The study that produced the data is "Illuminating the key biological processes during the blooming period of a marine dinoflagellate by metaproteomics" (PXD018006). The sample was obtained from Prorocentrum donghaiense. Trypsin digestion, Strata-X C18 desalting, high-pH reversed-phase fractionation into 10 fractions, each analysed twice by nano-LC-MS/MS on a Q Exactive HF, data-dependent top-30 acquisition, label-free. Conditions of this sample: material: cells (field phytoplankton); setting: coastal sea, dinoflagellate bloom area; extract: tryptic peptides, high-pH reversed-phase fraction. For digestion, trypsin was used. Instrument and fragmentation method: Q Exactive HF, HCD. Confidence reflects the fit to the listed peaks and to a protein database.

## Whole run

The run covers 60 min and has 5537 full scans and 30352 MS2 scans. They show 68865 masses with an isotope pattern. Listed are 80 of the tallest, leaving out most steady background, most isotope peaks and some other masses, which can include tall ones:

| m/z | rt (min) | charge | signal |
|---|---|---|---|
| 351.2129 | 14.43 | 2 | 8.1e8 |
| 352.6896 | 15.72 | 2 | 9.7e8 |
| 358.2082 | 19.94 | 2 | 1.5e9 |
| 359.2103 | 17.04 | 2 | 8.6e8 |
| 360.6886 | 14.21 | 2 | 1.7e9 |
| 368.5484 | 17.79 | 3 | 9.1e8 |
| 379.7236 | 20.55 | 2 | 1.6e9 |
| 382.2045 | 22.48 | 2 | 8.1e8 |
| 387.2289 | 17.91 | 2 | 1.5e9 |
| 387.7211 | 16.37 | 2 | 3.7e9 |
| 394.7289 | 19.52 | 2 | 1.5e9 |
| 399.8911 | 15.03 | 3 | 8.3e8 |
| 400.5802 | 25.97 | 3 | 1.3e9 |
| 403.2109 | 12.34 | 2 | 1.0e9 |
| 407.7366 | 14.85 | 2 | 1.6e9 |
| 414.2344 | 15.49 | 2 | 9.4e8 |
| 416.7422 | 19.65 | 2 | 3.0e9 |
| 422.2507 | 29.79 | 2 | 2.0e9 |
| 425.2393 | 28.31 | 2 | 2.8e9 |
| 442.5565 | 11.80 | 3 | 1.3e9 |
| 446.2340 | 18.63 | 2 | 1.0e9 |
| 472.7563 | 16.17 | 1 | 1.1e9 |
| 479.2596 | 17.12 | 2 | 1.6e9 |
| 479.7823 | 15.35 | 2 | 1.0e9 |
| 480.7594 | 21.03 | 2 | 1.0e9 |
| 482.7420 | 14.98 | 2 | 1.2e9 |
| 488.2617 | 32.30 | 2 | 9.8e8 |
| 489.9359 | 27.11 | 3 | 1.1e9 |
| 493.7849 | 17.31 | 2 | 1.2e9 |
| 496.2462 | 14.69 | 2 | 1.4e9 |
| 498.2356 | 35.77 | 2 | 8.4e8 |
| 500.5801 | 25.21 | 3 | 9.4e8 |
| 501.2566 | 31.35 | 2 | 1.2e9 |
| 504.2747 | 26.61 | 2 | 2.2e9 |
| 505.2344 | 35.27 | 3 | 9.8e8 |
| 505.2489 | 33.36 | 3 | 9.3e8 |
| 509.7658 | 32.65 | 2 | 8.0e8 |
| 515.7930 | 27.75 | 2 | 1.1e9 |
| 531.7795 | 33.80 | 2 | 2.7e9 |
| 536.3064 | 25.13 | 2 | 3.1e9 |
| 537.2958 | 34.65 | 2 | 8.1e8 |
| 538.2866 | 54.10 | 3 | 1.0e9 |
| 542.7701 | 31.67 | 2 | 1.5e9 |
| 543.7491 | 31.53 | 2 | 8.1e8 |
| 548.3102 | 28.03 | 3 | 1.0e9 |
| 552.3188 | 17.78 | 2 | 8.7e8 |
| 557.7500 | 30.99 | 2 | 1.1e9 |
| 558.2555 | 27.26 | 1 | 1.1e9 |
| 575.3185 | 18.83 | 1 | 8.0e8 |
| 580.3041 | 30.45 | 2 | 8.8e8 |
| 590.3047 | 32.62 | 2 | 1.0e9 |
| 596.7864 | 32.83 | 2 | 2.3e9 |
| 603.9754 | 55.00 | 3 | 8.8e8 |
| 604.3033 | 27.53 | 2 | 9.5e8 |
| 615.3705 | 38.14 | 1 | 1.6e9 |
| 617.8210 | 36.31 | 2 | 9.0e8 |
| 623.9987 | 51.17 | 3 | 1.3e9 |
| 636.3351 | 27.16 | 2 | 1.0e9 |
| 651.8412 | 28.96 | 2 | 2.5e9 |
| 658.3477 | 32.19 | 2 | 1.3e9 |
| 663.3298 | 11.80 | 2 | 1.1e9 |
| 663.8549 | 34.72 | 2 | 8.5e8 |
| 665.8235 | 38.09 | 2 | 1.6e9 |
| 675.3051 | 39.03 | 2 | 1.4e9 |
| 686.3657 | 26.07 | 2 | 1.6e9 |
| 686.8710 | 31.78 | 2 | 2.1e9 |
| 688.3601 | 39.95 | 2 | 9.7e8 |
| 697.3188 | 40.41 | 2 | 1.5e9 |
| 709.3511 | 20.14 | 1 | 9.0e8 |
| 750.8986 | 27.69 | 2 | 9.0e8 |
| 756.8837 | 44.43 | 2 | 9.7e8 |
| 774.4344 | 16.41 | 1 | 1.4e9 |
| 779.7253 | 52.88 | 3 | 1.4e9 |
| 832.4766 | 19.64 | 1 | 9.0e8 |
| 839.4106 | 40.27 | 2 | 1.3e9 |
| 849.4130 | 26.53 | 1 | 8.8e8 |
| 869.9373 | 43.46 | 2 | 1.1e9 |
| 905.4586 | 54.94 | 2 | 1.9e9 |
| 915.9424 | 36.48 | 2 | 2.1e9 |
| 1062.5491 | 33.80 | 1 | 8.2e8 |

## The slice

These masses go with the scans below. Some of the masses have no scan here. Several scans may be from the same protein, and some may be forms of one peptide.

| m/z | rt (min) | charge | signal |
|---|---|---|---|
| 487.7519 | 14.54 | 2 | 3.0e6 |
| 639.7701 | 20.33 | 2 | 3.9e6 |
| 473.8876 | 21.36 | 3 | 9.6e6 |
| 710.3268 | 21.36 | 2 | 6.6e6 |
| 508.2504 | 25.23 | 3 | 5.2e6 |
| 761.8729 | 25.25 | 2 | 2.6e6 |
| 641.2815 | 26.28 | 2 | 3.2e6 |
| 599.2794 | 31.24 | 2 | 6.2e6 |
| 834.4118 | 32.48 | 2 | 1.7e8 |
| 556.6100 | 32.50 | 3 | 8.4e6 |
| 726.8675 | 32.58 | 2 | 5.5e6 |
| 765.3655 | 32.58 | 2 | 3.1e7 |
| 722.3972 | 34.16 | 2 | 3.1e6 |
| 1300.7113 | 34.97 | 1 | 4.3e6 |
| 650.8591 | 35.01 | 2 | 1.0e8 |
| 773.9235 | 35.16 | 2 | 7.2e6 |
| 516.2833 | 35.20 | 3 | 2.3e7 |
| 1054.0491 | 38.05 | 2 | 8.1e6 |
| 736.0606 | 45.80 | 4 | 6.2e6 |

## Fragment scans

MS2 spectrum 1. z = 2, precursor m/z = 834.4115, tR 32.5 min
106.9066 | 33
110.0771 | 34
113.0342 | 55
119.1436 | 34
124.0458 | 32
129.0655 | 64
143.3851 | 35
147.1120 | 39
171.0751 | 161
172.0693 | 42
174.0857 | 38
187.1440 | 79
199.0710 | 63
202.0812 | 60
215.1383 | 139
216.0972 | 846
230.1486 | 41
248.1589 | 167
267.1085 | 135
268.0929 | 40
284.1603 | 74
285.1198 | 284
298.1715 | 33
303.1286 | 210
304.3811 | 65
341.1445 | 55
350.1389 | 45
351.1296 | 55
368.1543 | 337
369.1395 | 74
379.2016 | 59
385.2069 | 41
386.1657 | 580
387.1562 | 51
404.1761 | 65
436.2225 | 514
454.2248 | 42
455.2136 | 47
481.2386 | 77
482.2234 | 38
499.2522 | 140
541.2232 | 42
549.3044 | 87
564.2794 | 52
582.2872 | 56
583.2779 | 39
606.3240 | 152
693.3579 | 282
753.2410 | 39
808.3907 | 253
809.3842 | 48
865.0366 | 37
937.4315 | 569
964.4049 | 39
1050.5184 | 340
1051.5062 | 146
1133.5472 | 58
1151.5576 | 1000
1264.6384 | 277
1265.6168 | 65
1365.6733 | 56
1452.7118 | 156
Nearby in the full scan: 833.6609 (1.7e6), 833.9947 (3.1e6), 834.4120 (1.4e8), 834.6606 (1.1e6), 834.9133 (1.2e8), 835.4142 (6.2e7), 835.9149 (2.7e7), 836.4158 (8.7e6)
Possible identities: {"TNSTITIEDSGIGMTK": 0.99}
Interpreted peaks:
  147.1120 y1
  248.1589 y2
  379.2016 y3
  436.2225 y4
  549.3044 y5
  606.3240 y6
  693.3579 y7
  808.3907 y8
  937.4315 y9
  1050.5184 y10
  1151.5576 y11
  1264.6384 y12
  1365.6733 y13
  1452.7118 y14
  216.0972 b2
  303.1286 b3
  404.1761 b4
  230.1486 y2-18
  1133.5472 y11-18
  199.0710 b2-17
  285.1198 b3-18
  386.1657 b4-18
  387.1562 b4-17
  499.2522 b5-18
  174.0857 NS-28 internal
  187.1440 TI-28 internal
  202.0812 NS internal
  215.1383 TI internal

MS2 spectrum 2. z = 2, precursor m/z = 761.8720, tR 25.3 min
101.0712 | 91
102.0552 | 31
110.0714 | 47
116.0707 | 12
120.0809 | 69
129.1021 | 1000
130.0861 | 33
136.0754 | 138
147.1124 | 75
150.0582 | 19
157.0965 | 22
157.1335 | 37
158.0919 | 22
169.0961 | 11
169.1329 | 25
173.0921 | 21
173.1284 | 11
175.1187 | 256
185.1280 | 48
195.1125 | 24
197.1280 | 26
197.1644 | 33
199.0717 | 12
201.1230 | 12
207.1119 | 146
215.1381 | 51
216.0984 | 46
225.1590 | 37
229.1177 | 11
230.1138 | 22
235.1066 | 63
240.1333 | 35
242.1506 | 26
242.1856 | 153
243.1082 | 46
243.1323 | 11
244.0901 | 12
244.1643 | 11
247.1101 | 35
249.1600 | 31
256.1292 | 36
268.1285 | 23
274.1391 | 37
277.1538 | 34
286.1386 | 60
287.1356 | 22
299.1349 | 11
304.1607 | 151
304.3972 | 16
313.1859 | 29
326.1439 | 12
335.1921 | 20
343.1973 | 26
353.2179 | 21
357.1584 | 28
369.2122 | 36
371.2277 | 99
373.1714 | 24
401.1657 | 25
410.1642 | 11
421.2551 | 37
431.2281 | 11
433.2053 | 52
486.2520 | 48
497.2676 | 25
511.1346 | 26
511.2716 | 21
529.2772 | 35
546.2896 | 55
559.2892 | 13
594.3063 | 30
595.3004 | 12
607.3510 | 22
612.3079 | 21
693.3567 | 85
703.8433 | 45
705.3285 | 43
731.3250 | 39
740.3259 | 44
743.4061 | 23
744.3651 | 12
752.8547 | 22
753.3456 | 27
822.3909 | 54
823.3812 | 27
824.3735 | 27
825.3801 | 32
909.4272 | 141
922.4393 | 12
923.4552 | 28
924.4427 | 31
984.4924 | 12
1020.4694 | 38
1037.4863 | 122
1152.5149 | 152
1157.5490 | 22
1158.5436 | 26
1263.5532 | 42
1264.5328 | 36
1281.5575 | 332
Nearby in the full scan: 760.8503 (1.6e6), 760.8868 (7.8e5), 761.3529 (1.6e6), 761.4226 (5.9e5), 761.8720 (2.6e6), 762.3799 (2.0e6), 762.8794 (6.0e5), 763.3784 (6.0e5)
Possible identities: {"LKEDQSEFLEER": 0.99}
Interpreted peaks:
  175.1187 y1
  304.1607 y2
  433.2053 y3
  546.2896 y4
  693.3567 y5
  822.3909 y6
  909.4272 y7
  1037.4863 y8
  1152.5149 y9
  1281.5575 y10
  705.3285 y11(2+)
  242.1856 b2
  371.2277 b3
  486.2520 b4
  158.0919 y1-17
  287.1356 y2-17
  1020.4694 y8-17
  1263.5532 y10-18
  1264.5328 y10-17
  225.1590 b2-17
  353.2179 b3-18
  373.1714 KED internal
  101.0712 Q immonium
  102.0552 E immonium
  120.0809 F immonium

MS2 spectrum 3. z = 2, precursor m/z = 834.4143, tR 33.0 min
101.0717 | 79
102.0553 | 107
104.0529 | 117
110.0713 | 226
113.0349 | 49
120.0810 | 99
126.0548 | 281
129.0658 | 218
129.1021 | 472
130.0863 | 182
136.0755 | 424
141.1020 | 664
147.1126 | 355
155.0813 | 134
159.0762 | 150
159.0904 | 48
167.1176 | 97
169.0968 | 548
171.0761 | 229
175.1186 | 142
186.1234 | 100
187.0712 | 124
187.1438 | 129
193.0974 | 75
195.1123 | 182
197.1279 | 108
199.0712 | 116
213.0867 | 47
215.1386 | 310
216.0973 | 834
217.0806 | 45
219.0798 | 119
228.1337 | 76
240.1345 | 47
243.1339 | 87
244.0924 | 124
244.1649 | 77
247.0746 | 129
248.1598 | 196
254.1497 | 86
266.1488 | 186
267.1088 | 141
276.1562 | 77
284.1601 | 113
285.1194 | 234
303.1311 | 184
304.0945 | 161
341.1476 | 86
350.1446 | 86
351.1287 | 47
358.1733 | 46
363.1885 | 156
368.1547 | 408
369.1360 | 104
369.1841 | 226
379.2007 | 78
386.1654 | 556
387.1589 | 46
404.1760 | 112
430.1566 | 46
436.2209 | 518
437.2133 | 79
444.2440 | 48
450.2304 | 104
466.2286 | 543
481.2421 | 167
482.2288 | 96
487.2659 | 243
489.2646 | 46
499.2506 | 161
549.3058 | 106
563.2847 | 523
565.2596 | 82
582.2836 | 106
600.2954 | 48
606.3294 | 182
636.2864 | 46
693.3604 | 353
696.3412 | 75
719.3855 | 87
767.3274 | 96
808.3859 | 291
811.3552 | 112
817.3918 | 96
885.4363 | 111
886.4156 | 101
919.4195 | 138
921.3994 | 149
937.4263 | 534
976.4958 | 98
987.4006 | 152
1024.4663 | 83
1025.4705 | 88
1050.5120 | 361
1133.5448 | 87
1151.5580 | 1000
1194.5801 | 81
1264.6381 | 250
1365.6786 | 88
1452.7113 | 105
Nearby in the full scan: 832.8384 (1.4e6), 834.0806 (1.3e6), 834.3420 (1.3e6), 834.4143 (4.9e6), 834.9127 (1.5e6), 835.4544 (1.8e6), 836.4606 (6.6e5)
The same precursor as scan 1. Shared peaks include scan 1's y7, y8, y9, y10, y11, y12, y13 and y14.
Possible identities: {"TNSTITIEDSGIGMTK": 0.99}
Interpreted peaks:
  147.1126 y1
  248.1598 y2
  379.2007 y3
  436.2209 y4
  549.3058 y5
  606.3294 y6
  693.3604 y7
  808.3859 y8
  937.4263 y9
  1050.5120 y10
  1151.5580 y11
  1264.6381 y12
  1365.6786 y13
  1452.7113 y14
  216.0973 b2
  303.1311 b3
  404.1760 b4
  129.1021 y1-18
  130.0863 y1-17
  919.4195 y9-18
  1133.5448 y11-18
  199.0712 b2-17
  285.1194 b3-18
  386.1654 b4-18
  499.2506 b5-18
  600.2954 b6-18
  228.1337 GIG internal
  102.0553 E immonium
  104.0529 M immonium

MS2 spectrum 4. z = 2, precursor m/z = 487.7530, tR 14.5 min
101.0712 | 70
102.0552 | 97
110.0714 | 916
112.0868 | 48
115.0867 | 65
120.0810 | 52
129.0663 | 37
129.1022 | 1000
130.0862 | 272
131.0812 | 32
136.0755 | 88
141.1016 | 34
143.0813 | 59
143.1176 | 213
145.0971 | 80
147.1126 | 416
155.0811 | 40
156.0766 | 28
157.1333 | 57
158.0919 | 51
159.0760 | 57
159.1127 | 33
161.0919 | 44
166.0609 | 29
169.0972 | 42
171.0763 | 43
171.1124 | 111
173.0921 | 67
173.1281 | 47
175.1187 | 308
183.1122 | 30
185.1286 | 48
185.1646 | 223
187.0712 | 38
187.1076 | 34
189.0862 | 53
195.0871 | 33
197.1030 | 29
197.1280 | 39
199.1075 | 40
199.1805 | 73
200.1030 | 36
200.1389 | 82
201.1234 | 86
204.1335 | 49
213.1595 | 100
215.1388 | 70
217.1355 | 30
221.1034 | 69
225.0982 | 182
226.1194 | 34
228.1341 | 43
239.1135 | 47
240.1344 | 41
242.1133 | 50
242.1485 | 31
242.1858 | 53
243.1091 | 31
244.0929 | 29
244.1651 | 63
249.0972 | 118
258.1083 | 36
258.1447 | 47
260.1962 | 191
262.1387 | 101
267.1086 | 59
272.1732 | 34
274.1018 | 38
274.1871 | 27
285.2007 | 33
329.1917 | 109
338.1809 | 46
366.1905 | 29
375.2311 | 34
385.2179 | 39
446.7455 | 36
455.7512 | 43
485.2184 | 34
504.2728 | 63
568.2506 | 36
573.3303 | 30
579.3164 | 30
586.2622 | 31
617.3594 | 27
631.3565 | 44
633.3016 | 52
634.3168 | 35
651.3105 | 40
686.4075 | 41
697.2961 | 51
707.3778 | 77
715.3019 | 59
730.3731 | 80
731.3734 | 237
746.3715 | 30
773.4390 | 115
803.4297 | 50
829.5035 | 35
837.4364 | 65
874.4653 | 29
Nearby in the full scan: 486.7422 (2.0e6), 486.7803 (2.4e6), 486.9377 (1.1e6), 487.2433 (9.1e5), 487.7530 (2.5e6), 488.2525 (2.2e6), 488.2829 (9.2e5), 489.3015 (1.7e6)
Possible identities: {"HSIM(ox)SE(me)LK": 0.65}
Interpreted peaks:
  147.1126 y1
  260.1962 y2
  837.4364 y7
  225.0982 b2
  338.1809 b3
  485.2184 b4
  243.1091 b4(2+)
  715.3019 b6
  129.1022 y1-18
  130.0862 y1-17
  242.1858 y2-18
  686.4075 y6-64
  773.4390 y7-64
  651.3105 b6-64
  697.2961 b6-18
  197.1030 a2
  455.7512 prec-64(2+)
  110.0714 H immonium

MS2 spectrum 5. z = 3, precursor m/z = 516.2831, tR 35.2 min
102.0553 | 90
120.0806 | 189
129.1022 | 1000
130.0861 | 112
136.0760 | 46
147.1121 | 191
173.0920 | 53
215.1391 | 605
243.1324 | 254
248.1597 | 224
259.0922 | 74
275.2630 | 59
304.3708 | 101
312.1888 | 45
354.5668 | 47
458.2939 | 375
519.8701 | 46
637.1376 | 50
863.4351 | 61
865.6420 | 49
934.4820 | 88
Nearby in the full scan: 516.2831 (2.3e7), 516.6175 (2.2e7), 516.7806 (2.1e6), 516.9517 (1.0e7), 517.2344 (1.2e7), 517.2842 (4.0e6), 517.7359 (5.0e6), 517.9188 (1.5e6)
Possible identities: {"LEELKAEFEPLTK": 0.99}
Interpreted peaks:
  147.1121 y1
  248.1597 y2
  458.2939 y4
  934.4820 y8
  243.1324 b2
  129.1022 y1-18
  130.0861 y1-17
  215.1391 a2
  259.0922 EE internal
  312.1888 PLT internal
  102.0553 E immonium
  120.0806 F immonium

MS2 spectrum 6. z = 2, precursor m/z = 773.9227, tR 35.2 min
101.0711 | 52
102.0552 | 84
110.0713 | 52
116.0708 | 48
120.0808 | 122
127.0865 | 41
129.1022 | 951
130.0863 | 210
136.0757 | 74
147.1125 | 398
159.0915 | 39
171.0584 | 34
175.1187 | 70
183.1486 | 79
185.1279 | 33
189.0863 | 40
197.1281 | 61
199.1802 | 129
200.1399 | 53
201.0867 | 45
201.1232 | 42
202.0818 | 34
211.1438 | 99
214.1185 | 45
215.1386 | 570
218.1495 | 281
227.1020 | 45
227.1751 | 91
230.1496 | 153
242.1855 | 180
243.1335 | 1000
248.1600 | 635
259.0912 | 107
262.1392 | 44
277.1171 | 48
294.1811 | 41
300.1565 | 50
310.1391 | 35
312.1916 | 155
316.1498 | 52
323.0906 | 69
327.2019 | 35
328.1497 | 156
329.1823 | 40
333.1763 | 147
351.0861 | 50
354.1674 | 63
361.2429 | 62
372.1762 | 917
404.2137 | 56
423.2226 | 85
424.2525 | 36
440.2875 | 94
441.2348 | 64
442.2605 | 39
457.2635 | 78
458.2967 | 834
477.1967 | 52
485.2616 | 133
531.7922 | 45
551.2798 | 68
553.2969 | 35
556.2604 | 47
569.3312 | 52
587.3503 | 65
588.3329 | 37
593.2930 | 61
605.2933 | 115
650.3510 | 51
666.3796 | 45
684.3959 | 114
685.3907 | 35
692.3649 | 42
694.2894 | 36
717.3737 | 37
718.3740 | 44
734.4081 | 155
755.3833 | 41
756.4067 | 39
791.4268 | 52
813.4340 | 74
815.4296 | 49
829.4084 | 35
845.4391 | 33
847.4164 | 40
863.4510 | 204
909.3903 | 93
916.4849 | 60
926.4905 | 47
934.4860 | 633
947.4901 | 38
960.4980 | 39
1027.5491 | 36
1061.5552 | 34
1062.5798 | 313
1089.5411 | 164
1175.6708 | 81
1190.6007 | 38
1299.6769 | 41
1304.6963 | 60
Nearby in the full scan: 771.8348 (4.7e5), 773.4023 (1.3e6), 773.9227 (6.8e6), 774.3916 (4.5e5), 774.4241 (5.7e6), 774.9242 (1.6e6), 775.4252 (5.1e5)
The same neutral mass as scan 5, at another charge and at about the same time. The peaks in common include scan 5's b2, y1, y2, y4 and y8.
Possible identities: {"LEELKAEFEPLTK": 0.99}
Interpreted peaks:
  147.1125 y1
  248.1600 y2
  361.2429 y3
  458.2967 y4
  734.4081 y6
  863.4510 y7
  934.4860 y8
  1062.5798 y9
  531.7922 y9(2+)
  1175.6708 y10
  588.3329 y10(2+)
  1304.6963 y11
  717.3737 y12(2+)
  243.1335 b2
  372.1762 b3
  485.2616 b4
  684.3959 b6
  813.4340 b7
  960.4980 b8
  1089.5411 b9
  1299.6769 b11
  650.3510 b11(2+)
  129.1022 y1-18
  130.0863 y1-17
  230.1496 y2-18
  440.2875 y4-18
  569.3312 y5-18
  845.4391 y7-18
  423.2226 y7-18(2+)
  916.4849 y8-18
  354.1674 b3-18
  666.3796 b6-18
  692.3649 b12-17(2+)
  215.1386 a2
  457.2635 a4
  1061.5552 a9
  183.1486 PL-28 internal
  200.1399 KA internal
  201.0867 AE internal
  211.1438 PL internal
  227.1020 EP internal
  242.1855 LK internal
  259.0912 EE internal
  277.1171 EF internal
  294.1811 PLT-18 internal
  312.1916 PLT internal
  329.1823 KAE internal
  441.2348 EPLT internal
  477.1967 AEFE internal
  102.0552 E immonium
  120.0808 F immonium

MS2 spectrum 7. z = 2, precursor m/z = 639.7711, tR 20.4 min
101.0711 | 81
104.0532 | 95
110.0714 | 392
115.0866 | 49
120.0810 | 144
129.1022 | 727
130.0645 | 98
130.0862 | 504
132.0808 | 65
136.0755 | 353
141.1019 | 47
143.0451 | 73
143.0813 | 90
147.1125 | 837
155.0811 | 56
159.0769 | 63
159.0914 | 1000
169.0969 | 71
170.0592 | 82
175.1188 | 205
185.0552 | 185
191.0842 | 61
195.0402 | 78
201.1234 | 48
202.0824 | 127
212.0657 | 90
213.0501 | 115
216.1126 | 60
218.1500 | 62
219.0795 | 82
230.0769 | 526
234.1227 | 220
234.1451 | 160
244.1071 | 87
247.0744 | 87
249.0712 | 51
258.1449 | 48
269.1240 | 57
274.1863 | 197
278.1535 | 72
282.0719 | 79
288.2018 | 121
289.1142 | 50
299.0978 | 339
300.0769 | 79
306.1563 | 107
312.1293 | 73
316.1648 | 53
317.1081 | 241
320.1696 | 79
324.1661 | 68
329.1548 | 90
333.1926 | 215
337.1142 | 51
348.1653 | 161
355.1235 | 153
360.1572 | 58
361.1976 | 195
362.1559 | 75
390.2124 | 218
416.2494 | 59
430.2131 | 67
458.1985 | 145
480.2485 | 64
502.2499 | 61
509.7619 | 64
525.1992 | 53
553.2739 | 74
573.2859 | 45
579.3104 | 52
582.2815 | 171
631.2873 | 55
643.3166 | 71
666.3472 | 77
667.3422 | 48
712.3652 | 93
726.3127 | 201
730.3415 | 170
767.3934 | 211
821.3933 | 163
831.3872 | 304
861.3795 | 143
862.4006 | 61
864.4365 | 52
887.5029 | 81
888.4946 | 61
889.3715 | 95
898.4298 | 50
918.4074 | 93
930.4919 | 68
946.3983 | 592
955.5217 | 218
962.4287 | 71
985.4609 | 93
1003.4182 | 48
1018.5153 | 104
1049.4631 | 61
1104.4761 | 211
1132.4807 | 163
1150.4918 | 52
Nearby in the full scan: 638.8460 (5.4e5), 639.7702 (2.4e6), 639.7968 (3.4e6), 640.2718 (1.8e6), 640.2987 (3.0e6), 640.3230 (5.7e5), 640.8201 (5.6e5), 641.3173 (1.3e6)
Possible identities: {"DNSMTSYM(ox)VSK": 0.99}
Interpreted peaks:
  147.1125 y1
  234.1451 y2
  480.2485 y4
  643.3166 y5
  730.3415 y6
  831.3872 y7
  962.4287 y8
  1049.4631 y9
  230.0769 b2
  317.1081 b3
  129.1022 y1-18
  130.0862 y1-17
  416.2494 y4-64
  579.3104 y5-64
  666.3472 y6-64
  767.3934 y7-64
  898.4298 y8-64
  985.4609 y9-64
  212.0657 b2-18
  213.0501 b2-17
  299.0978 b3-18
  202.0824 a2
  289.1142 a3
  104.0532 M immonium
  136.0755 Y immonium

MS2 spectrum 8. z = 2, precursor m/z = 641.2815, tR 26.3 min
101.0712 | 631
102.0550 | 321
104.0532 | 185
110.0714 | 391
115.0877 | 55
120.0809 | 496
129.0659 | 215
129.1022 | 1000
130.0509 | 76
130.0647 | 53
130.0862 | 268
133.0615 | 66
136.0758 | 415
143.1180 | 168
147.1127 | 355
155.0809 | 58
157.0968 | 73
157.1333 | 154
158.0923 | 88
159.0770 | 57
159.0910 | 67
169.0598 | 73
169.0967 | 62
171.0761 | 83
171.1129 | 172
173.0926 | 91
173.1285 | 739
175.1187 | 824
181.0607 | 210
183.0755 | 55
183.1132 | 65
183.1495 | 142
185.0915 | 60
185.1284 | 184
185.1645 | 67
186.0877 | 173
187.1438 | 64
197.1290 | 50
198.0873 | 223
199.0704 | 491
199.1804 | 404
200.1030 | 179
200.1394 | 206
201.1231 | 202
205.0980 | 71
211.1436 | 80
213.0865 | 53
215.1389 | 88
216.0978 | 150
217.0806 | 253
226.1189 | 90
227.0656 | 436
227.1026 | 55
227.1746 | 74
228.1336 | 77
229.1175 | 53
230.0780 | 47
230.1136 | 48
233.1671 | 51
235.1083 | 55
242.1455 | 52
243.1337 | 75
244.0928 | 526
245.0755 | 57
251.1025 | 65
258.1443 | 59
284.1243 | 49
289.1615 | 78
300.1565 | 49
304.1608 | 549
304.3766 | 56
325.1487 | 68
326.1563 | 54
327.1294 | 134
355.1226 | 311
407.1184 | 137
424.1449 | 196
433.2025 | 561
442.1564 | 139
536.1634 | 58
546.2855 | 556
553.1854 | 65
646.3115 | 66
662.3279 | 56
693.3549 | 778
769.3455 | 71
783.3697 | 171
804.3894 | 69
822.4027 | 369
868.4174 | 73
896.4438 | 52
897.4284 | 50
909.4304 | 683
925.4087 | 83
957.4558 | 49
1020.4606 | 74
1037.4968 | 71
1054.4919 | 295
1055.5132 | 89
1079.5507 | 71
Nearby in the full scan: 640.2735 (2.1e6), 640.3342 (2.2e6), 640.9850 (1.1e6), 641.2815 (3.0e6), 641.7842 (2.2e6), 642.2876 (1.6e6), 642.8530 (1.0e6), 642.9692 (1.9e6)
Against scan 2, the neutral mass is about 241.18 Da lighter. Shared peaks include scan 2's y1, y2, y3, y4, y5, y6, y7 and y8. Shifted by that mass: that scan's b4 to 245.0755 (b2 here).
Possible identities: {"EDQSEFLEER": 0.99}
Interpreted peaks:
  175.1187 y1
  304.1608 y2
  433.2025 y3
  546.2855 y4
  693.3549 y5
  822.4027 y6
  909.4304 y7
  1037.4968 y8
  245.0755 b2
  158.0923 y1-17
  804.3894 y6-18
  1020.4606 y8-17
  227.0656 b2-18
  355.1226 b3-18
  442.1564 b4-18
  102.0550 a1
  217.0806 a2
  101.0712 Q immonium
  120.0809 F immonium

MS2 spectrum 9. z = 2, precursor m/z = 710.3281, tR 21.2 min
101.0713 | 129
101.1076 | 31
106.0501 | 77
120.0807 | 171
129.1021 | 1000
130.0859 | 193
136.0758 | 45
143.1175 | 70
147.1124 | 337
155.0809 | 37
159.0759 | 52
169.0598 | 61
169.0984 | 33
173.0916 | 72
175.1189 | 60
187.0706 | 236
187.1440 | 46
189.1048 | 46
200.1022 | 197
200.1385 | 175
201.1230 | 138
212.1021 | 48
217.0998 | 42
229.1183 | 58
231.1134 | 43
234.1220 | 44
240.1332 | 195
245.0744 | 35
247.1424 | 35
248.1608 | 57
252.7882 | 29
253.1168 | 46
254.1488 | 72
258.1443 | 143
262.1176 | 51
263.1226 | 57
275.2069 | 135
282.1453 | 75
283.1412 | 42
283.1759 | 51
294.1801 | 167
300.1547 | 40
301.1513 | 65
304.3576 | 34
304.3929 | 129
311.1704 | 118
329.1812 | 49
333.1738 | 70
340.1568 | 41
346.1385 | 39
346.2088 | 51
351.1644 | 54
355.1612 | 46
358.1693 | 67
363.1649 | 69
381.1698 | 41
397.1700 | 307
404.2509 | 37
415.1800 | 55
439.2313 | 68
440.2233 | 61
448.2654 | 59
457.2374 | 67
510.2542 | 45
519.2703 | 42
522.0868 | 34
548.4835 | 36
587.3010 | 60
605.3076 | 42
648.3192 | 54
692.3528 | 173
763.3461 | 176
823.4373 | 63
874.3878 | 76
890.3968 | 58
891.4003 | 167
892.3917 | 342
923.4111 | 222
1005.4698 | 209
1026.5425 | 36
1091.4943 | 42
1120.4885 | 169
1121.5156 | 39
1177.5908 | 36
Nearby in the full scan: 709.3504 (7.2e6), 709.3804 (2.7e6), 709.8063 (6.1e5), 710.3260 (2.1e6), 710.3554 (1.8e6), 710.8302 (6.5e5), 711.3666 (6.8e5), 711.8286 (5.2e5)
Possible identities: {"EGLDLEDEDEKK": 0.99}
Interpreted peaks:
  147.1124 y1
  275.2069 y2
  404.2509 y3
  519.2703 y4
  648.3192 y5
  763.3461 y6
  892.3917 y7
  1005.4698 y8
  1120.4885 y9
  187.0706 b2
  300.1547 b3
  415.1800 b4
  129.1021 y1-18
  130.0859 y1-17
  874.3878 y7-18
  169.0598 b2-18
  282.1453 b3-18
  397.1700 b4-18
  510.2542 b5-18
  159.0759 a2
  101.1076 K immonium

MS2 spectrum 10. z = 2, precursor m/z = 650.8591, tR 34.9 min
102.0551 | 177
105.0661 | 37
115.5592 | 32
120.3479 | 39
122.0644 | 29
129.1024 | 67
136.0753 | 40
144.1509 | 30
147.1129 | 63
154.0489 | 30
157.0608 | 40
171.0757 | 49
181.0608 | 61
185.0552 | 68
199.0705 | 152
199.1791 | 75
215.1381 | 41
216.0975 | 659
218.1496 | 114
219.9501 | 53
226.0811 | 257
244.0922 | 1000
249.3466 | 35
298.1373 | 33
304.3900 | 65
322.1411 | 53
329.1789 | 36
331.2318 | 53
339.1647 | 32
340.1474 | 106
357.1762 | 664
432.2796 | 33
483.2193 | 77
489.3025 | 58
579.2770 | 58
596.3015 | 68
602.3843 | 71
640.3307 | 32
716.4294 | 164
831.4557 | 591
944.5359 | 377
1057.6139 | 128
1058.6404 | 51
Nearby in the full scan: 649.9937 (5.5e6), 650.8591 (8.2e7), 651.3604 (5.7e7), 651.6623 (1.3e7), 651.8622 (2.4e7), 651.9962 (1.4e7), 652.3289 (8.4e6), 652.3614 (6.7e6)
Possible identities: {"NELIN(deam)NLGTIAK": 0.98}
Interpreted peaks:
  147.1129 y1
  218.1496 y2
  331.2318 y3
  432.2796 y4
  489.3025 y5
  602.3843 y6
  716.4294 y7
  831.4557 y8
  944.5359 y9
  1057.6139 y10
  244.0922 b2
  357.1762 b3
  129.1024 y1-18
  226.0811 b2-18
  339.1647 b3-18
  340.1474 b3-17
  216.0975 a2
  329.1789 a3
  215.1381 TI internal
  102.0551 E immonium

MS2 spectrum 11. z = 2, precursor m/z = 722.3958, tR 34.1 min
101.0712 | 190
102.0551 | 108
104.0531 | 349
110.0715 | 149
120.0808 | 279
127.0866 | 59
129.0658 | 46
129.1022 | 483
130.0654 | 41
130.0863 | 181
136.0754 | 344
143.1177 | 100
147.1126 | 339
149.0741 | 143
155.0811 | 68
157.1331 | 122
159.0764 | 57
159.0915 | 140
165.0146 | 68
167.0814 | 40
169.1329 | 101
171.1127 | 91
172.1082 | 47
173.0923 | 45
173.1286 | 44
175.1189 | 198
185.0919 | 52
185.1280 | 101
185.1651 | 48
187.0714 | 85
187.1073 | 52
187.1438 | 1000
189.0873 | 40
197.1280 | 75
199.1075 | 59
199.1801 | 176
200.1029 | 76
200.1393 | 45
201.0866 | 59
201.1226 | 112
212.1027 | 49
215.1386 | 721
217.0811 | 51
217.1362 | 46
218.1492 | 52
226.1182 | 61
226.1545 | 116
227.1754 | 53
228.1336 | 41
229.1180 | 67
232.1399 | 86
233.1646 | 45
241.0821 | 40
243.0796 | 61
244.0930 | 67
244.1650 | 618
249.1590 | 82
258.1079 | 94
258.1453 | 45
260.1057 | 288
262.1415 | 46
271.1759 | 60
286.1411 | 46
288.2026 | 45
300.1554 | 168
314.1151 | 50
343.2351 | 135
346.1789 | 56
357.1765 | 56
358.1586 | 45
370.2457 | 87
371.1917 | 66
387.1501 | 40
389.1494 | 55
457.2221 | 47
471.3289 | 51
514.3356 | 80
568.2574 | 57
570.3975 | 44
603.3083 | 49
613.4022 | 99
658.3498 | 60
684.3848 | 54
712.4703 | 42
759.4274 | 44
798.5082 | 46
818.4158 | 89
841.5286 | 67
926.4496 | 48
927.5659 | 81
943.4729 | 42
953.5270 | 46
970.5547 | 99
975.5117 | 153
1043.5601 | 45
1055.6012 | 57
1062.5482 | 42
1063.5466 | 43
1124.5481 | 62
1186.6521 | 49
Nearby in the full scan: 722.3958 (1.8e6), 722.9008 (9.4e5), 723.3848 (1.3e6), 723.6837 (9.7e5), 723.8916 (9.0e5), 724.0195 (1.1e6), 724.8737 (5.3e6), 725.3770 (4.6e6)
Possible identities: {"TLMQEEVVK(carb)VPK": 0.90}
Interpreted peaks:
  147.1126 y1
  244.1650 y2
  343.2351 y3
  514.3356 y4
  613.4022 y5
  712.4703 y6
  970.5547 y8
  215.1386 b2
  346.1789 b3
  129.1022 y1-18
  130.0863 y1-17
  226.1545 y2-18
  953.5270 y8-17
  197.1280 b2-18
  187.1438 a2
  358.1586 EEV internal
  370.2457 VVK(carb) internal
  387.1501 QEE internal
  389.1494 MQE internal
  101.0712 Q immonium
  102.0551 E immonium
  104.0531 M immonium

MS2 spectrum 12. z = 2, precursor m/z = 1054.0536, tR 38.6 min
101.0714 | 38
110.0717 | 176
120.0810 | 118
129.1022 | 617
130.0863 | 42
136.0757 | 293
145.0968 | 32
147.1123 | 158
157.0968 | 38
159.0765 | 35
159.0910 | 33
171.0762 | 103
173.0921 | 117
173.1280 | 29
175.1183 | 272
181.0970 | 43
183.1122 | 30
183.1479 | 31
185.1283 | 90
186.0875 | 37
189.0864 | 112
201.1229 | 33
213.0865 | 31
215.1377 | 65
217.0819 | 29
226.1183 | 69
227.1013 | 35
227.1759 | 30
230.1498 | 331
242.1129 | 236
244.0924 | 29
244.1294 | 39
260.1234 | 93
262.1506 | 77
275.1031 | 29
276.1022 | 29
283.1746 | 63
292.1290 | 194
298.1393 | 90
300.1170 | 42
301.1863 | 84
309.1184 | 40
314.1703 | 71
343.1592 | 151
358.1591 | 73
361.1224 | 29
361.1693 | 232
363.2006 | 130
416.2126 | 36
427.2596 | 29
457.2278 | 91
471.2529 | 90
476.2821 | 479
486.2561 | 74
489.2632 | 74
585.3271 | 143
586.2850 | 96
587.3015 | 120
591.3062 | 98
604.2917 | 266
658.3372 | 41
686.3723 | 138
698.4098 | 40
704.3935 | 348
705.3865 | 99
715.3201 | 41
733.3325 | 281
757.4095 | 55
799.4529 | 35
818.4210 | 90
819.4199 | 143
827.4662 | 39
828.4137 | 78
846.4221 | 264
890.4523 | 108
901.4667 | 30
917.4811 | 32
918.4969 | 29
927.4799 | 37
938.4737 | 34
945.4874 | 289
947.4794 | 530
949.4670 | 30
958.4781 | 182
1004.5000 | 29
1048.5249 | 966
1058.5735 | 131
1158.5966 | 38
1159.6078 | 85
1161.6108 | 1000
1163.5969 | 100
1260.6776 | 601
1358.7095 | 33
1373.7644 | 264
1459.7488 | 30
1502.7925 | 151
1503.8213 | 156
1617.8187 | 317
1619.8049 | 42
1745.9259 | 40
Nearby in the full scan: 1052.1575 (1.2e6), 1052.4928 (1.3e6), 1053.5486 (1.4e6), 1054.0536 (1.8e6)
Possible identities: {"STATKDELVITGADIDLTSR picked at isotope +1": 0.75}
Interpreted peaks:
  175.1183 y1
  262.1506 y2
  363.2006 y3
  476.2821 y4
  591.3062 y5
  704.3935 y6
  819.4199 y7
  890.4523 y8
  947.4794 y9
  1048.5249 y10
  1161.6108 y11
  1260.6776 y12
  1373.7644 y13
  1502.7925 y14
  1617.8187 y15
  1745.9259 y16
  189.0864 b2
  260.1234 b3
  361.1693 b4
  489.2632 b5
  604.2917 b6
  733.3325 b7
  846.4221 b8
  945.4874 b9
  1058.5735 b10
  1159.6078 b11
  171.0762 b2-18
  242.1129 b3-18
  343.1592 b4-18
  471.2529 b5-18
  586.2850 b6-18
  715.3201 b7-18
  828.4137 b8-18
  927.4799 b9-18
  818.4210 a8
  145.0968 TA-28 internal
  159.0765 TG internal
  173.0921 TA internal
  215.1377 IT internal
  230.1498 TK internal
  244.0924 GAD internal
  244.1294 KD internal
  283.1746 ATK-18 internal
  301.1863 ATK internal
  358.1591 DEL internal
  416.2126 ATKD internal
  457.2278 DELV internal
  486.2561 KDEL internal

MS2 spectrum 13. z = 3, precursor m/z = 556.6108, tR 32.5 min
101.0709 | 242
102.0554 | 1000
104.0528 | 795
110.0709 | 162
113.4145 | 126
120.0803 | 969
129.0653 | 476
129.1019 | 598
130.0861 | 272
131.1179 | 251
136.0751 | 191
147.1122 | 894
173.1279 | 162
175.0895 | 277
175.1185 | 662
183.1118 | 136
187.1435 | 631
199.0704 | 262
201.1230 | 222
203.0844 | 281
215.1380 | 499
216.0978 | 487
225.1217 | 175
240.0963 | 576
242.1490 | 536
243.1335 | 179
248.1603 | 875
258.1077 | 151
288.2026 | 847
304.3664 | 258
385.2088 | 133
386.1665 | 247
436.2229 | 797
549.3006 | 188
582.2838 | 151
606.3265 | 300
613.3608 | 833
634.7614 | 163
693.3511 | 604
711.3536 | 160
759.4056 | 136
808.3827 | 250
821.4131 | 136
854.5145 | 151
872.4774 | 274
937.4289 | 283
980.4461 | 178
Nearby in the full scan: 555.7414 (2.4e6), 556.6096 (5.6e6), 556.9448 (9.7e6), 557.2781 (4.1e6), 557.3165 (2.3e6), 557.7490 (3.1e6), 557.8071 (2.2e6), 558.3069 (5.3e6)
The same neutral mass as scan 1, at another charge and at about the same time. Shared peaks include scan 1's y1, y2, y4, y5, y6, y7, y8 and y9.
Possible identities: {"TNSTITIEDSGIGMTK": 0.99}
Interpreted peaks:
  147.1122 y1
  248.1603 y2
  436.2229 y4
  549.3006 y5
  606.3265 y6
  693.3511 y7
  808.3827 y8
  937.4289 y9
  216.0978 b2
  129.1019 y1-18
  130.0861 y1-17
  199.0704 b2-17
  386.1665 b4-18
  102.0554 E immonium
  104.0528 M immonium

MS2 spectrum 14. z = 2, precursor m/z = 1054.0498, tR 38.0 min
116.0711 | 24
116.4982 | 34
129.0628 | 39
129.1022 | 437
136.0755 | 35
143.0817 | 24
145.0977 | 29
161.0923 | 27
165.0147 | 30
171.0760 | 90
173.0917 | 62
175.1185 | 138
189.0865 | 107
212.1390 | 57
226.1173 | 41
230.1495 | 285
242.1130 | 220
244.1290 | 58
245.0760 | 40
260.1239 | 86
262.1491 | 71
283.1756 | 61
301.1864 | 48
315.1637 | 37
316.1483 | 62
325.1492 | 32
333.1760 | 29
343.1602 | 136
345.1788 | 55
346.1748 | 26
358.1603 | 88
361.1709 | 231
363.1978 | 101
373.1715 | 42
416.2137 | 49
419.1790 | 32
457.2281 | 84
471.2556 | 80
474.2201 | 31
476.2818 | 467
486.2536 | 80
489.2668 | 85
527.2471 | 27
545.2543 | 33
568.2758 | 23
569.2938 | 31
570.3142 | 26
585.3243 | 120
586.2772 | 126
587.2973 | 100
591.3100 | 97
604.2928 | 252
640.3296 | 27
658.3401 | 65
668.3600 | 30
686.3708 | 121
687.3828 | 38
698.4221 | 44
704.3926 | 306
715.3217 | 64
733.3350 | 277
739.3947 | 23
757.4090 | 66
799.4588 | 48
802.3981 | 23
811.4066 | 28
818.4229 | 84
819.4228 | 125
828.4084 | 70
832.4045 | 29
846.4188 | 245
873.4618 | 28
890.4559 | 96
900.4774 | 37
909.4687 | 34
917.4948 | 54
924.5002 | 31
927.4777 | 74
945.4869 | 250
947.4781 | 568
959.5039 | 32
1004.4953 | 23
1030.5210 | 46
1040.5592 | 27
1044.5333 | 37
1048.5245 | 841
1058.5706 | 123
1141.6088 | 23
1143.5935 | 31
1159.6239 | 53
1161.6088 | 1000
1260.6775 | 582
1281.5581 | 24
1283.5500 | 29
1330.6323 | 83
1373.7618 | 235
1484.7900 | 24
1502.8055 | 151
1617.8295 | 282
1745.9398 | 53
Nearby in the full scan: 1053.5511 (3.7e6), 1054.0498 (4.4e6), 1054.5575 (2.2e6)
Possible identities: {"STATKDELIVTGADIDLTSR picked at isotope +1": 0.99}
Interpreted peaks:
  175.1185 y1
  262.1491 y2
  363.1978 y3
  476.2818 y4
  591.3100 y5
  704.3926 y6
  819.4228 y7
  890.4559 y8
  947.4781 y9
  1048.5245 y10
  1260.6775 y12
  1373.7618 y13
  687.3828 y13(2+)
  1502.8055 y14
  1617.8295 y15
  1745.9398 y16
  873.4618 y16(2+)
  189.0865 b2
  260.1239 b3
  361.1709 b4
  489.2668 b5
  604.2928 b6
  733.3350 b7
  846.4188 b8
  959.5039 b9
  1058.5706 b10
  1159.6239 b11
  346.1748 y3-17
  802.3981 y7-17
  1030.5210 y10-18
  1484.7900 y14-18
  171.0760 b2-18
  242.1130 b3-18
  343.1602 b4-18
  471.2556 b5-18
  586.2772 b6-18
  715.3217 b7-18
  828.4084 b8-18
  1040.5592 b10-18
  1141.6088 b11-18
  161.0923 a2
  333.1760 a4
  818.4229 a8
  1044.5333 prec-18(2+)
  145.0977 TA-28 internal
  173.0917 TA internal
  212.1390 TK-18 internal
  230.1495 TK internal
  244.1290 KD internal
  245.0760 DE internal
  283.1756 ATK-18 internal
  301.1864 ATK internal
  345.1788 TKD internal
  358.1603 DEL internal
  373.1715 KDE internal
  416.2137 ATKD internal
  457.2281 DIDL internal
  474.2201 TKDE internal
  486.2536 KDEL internal

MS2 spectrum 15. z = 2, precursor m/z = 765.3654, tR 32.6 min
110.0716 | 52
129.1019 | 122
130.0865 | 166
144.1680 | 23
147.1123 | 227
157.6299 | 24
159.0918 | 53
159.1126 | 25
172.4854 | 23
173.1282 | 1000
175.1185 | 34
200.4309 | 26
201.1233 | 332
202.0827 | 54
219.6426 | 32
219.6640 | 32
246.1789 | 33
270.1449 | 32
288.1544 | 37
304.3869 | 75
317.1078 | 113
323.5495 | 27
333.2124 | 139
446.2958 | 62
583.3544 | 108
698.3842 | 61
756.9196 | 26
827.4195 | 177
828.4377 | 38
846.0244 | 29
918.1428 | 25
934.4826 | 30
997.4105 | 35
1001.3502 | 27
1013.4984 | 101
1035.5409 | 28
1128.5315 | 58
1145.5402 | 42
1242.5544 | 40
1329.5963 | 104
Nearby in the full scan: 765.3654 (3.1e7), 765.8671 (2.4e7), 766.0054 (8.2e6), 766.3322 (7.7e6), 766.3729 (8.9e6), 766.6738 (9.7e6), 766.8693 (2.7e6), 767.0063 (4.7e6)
Possible identities: not identified

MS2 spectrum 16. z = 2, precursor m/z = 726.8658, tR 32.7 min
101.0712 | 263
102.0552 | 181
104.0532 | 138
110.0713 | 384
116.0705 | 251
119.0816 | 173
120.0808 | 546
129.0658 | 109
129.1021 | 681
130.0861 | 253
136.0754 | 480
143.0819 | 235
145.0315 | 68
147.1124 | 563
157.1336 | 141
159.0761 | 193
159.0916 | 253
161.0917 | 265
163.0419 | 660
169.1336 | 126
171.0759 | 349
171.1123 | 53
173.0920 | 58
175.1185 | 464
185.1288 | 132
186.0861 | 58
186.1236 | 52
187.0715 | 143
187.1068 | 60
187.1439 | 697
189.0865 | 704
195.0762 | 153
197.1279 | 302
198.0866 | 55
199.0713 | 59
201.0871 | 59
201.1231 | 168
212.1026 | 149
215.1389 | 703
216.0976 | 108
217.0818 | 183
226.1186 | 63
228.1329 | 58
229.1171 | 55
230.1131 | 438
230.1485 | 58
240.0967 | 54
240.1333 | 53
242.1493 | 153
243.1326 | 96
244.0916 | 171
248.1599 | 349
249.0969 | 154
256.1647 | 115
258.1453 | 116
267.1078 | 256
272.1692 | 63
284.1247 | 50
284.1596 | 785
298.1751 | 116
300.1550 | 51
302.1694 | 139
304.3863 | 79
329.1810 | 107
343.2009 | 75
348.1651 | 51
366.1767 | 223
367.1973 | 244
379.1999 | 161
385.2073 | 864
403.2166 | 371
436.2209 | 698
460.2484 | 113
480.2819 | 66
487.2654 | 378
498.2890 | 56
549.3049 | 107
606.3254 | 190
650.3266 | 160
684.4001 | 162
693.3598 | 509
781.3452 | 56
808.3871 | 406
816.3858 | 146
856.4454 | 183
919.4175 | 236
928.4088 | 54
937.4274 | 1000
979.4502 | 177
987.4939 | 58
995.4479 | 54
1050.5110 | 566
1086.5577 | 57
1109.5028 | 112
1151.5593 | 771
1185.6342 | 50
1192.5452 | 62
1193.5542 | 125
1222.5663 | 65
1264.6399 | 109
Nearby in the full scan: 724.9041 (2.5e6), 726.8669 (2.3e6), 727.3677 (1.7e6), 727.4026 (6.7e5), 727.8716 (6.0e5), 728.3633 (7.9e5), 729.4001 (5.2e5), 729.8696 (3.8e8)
Against scan 1, the neutral mass is about 215.09 Da lighter. Recurring here: scan 1's y5, y6, y7, y8, y9, y10, y11 and y12. Moved by the same mass: that scan's b4 to 189.0865 (b2 here).
Possible identities: {"STITIEDSGIGMTK": 0.99}
Interpreted peaks:
  147.1124 y1
  248.1599 y2
  379.1999 y3
  436.2209 y4
  549.3049 y5
  606.3254 y6
  693.3598 y7
  808.3871 y8
  937.4274 y9
  1050.5110 y10
  1151.5593 y11
  1264.6399 y12
  189.0865 b2
  302.1694 b3
  403.2166 b4
  129.1021 y1-18
  130.0861 y1-17
  230.1485 y2-18
  919.4175 y9-18
  171.0759 b2-18
  284.1596 b3-18
  385.2073 b4-18
  498.2890 b5-18
  161.0917 a2
  171.1123 GI internal
  187.1439 TI-28 internal
  197.1279 TI-18 internal
  215.1389 TI internal
  228.1329 GIG internal
  240.1333 SGI-18 internal
  243.1326 IE internal
  258.1453 SGI internal
  102.0552 E immonium
  104.0532 M immonium

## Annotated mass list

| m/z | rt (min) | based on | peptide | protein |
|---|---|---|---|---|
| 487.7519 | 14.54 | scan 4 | HSIM(ox)SE(me)LK (uncertain) | Histidine kinase/HSP90-like ATPase domain-containing protein (A0ABN9QPX7), if the peptide is right |
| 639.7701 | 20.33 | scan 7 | DNSMTSYM(ox)VSK | Histidine kinase/HSP90-like ATPase domain-containing protein (A0ABN9QPX7) |
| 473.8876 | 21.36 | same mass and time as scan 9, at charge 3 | EGLDLEDEDEKK | Histidine kinase/HSP90-like ATPase domain-containing protein (A0ABN9QPX7) |
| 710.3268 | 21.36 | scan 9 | EGLDLEDEDEKK | Histidine kinase/HSP90-like ATPase domain-containing protein (A0ABN9QPX7) |
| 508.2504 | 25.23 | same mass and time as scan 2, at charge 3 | LKEDQSEFLEER | Histidine kinase/HSP90-like ATPase domain-containing protein (A0ABN9QPX7) |
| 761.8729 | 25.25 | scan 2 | LKEDQSEFLEER | Histidine kinase/HSP90-like ATPase domain-containing protein (A0ABN9QPX7) |
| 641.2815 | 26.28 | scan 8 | EDQSEFLEER | Histidine kinase/HSP90-like ATPase domain-containing protein (A0ABN9QPX7) |
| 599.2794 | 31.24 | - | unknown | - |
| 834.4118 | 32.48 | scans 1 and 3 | TNSTITIEDSGIGMTK | Histidine kinase/HSP90-like ATPase domain-containing protein (A0ABN9QPX7) |
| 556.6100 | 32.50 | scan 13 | TNSTITIEDSGIGMTK | Histidine kinase/HSP90-like ATPase domain-containing protein (A0ABN9QPX7) |
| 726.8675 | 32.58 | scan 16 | STITIEDSGIGMTK | Histidine kinase/HSP90-like ATPase domain-containing protein (A0ABN9QPX7) |
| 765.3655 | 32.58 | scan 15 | unknown | - |
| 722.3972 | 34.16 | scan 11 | TLMQEEVVK(carb)VPK | Large ribosomal subunit protein uL6 alpha-beta domain-containing protein (A0ABN9XEK2) |
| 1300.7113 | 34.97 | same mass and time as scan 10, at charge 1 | NELIN(deam)NLGTIAK | Histidine kinase/HSP90-like ATPase domain-containing protein (A0ABN9QPX7) |
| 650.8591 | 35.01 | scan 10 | NELIN(deam)NLGTIAK | Histidine kinase/HSP90-like ATPase domain-containing protein (A0ABN9QPX7) |
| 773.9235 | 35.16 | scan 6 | LEELKAEFEPLTK | Histidine kinase/HSP90-like ATPase domain-containing protein (A0ABN9QPX7) |
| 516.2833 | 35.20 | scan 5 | LEELKAEFEPLTK | Histidine kinase/HSP90-like ATPase domain-containing protein (A0ABN9QPX7) |
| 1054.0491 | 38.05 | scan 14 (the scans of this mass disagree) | STATKDELIVTGADIDLTSR picked at isotope +1 | Large ribosomal subunit protein uL6 alpha-beta domain-containing protein (A0ABN9XEK2) |
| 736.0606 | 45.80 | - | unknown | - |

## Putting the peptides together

- Scans 1, 2, 3, 5, 6, 7, 8, 9, 10, 13 and 16: 8 peptides of Histidine kinase/HSP90-like ATPase domain-containing protein (PCOR1329_LOCUS13902, A0ABN9QPX7, Prorocentrum cordatum). These scans cover residues 70-97, 178-189, 526-537, 539-551 and 599-609 of its 709 residues. Scan 4 may belong here too.
- Scans 11 and 14: 2 peptides of Large ribosomal subunit protein uL6 alpha-beta domain-containing protein (PCOR1329_LOCUS74886, A0ABN9XEK2, Prorocentrum cordatum). These scans cover residues 3-14 and 136-155 of its 188 residues.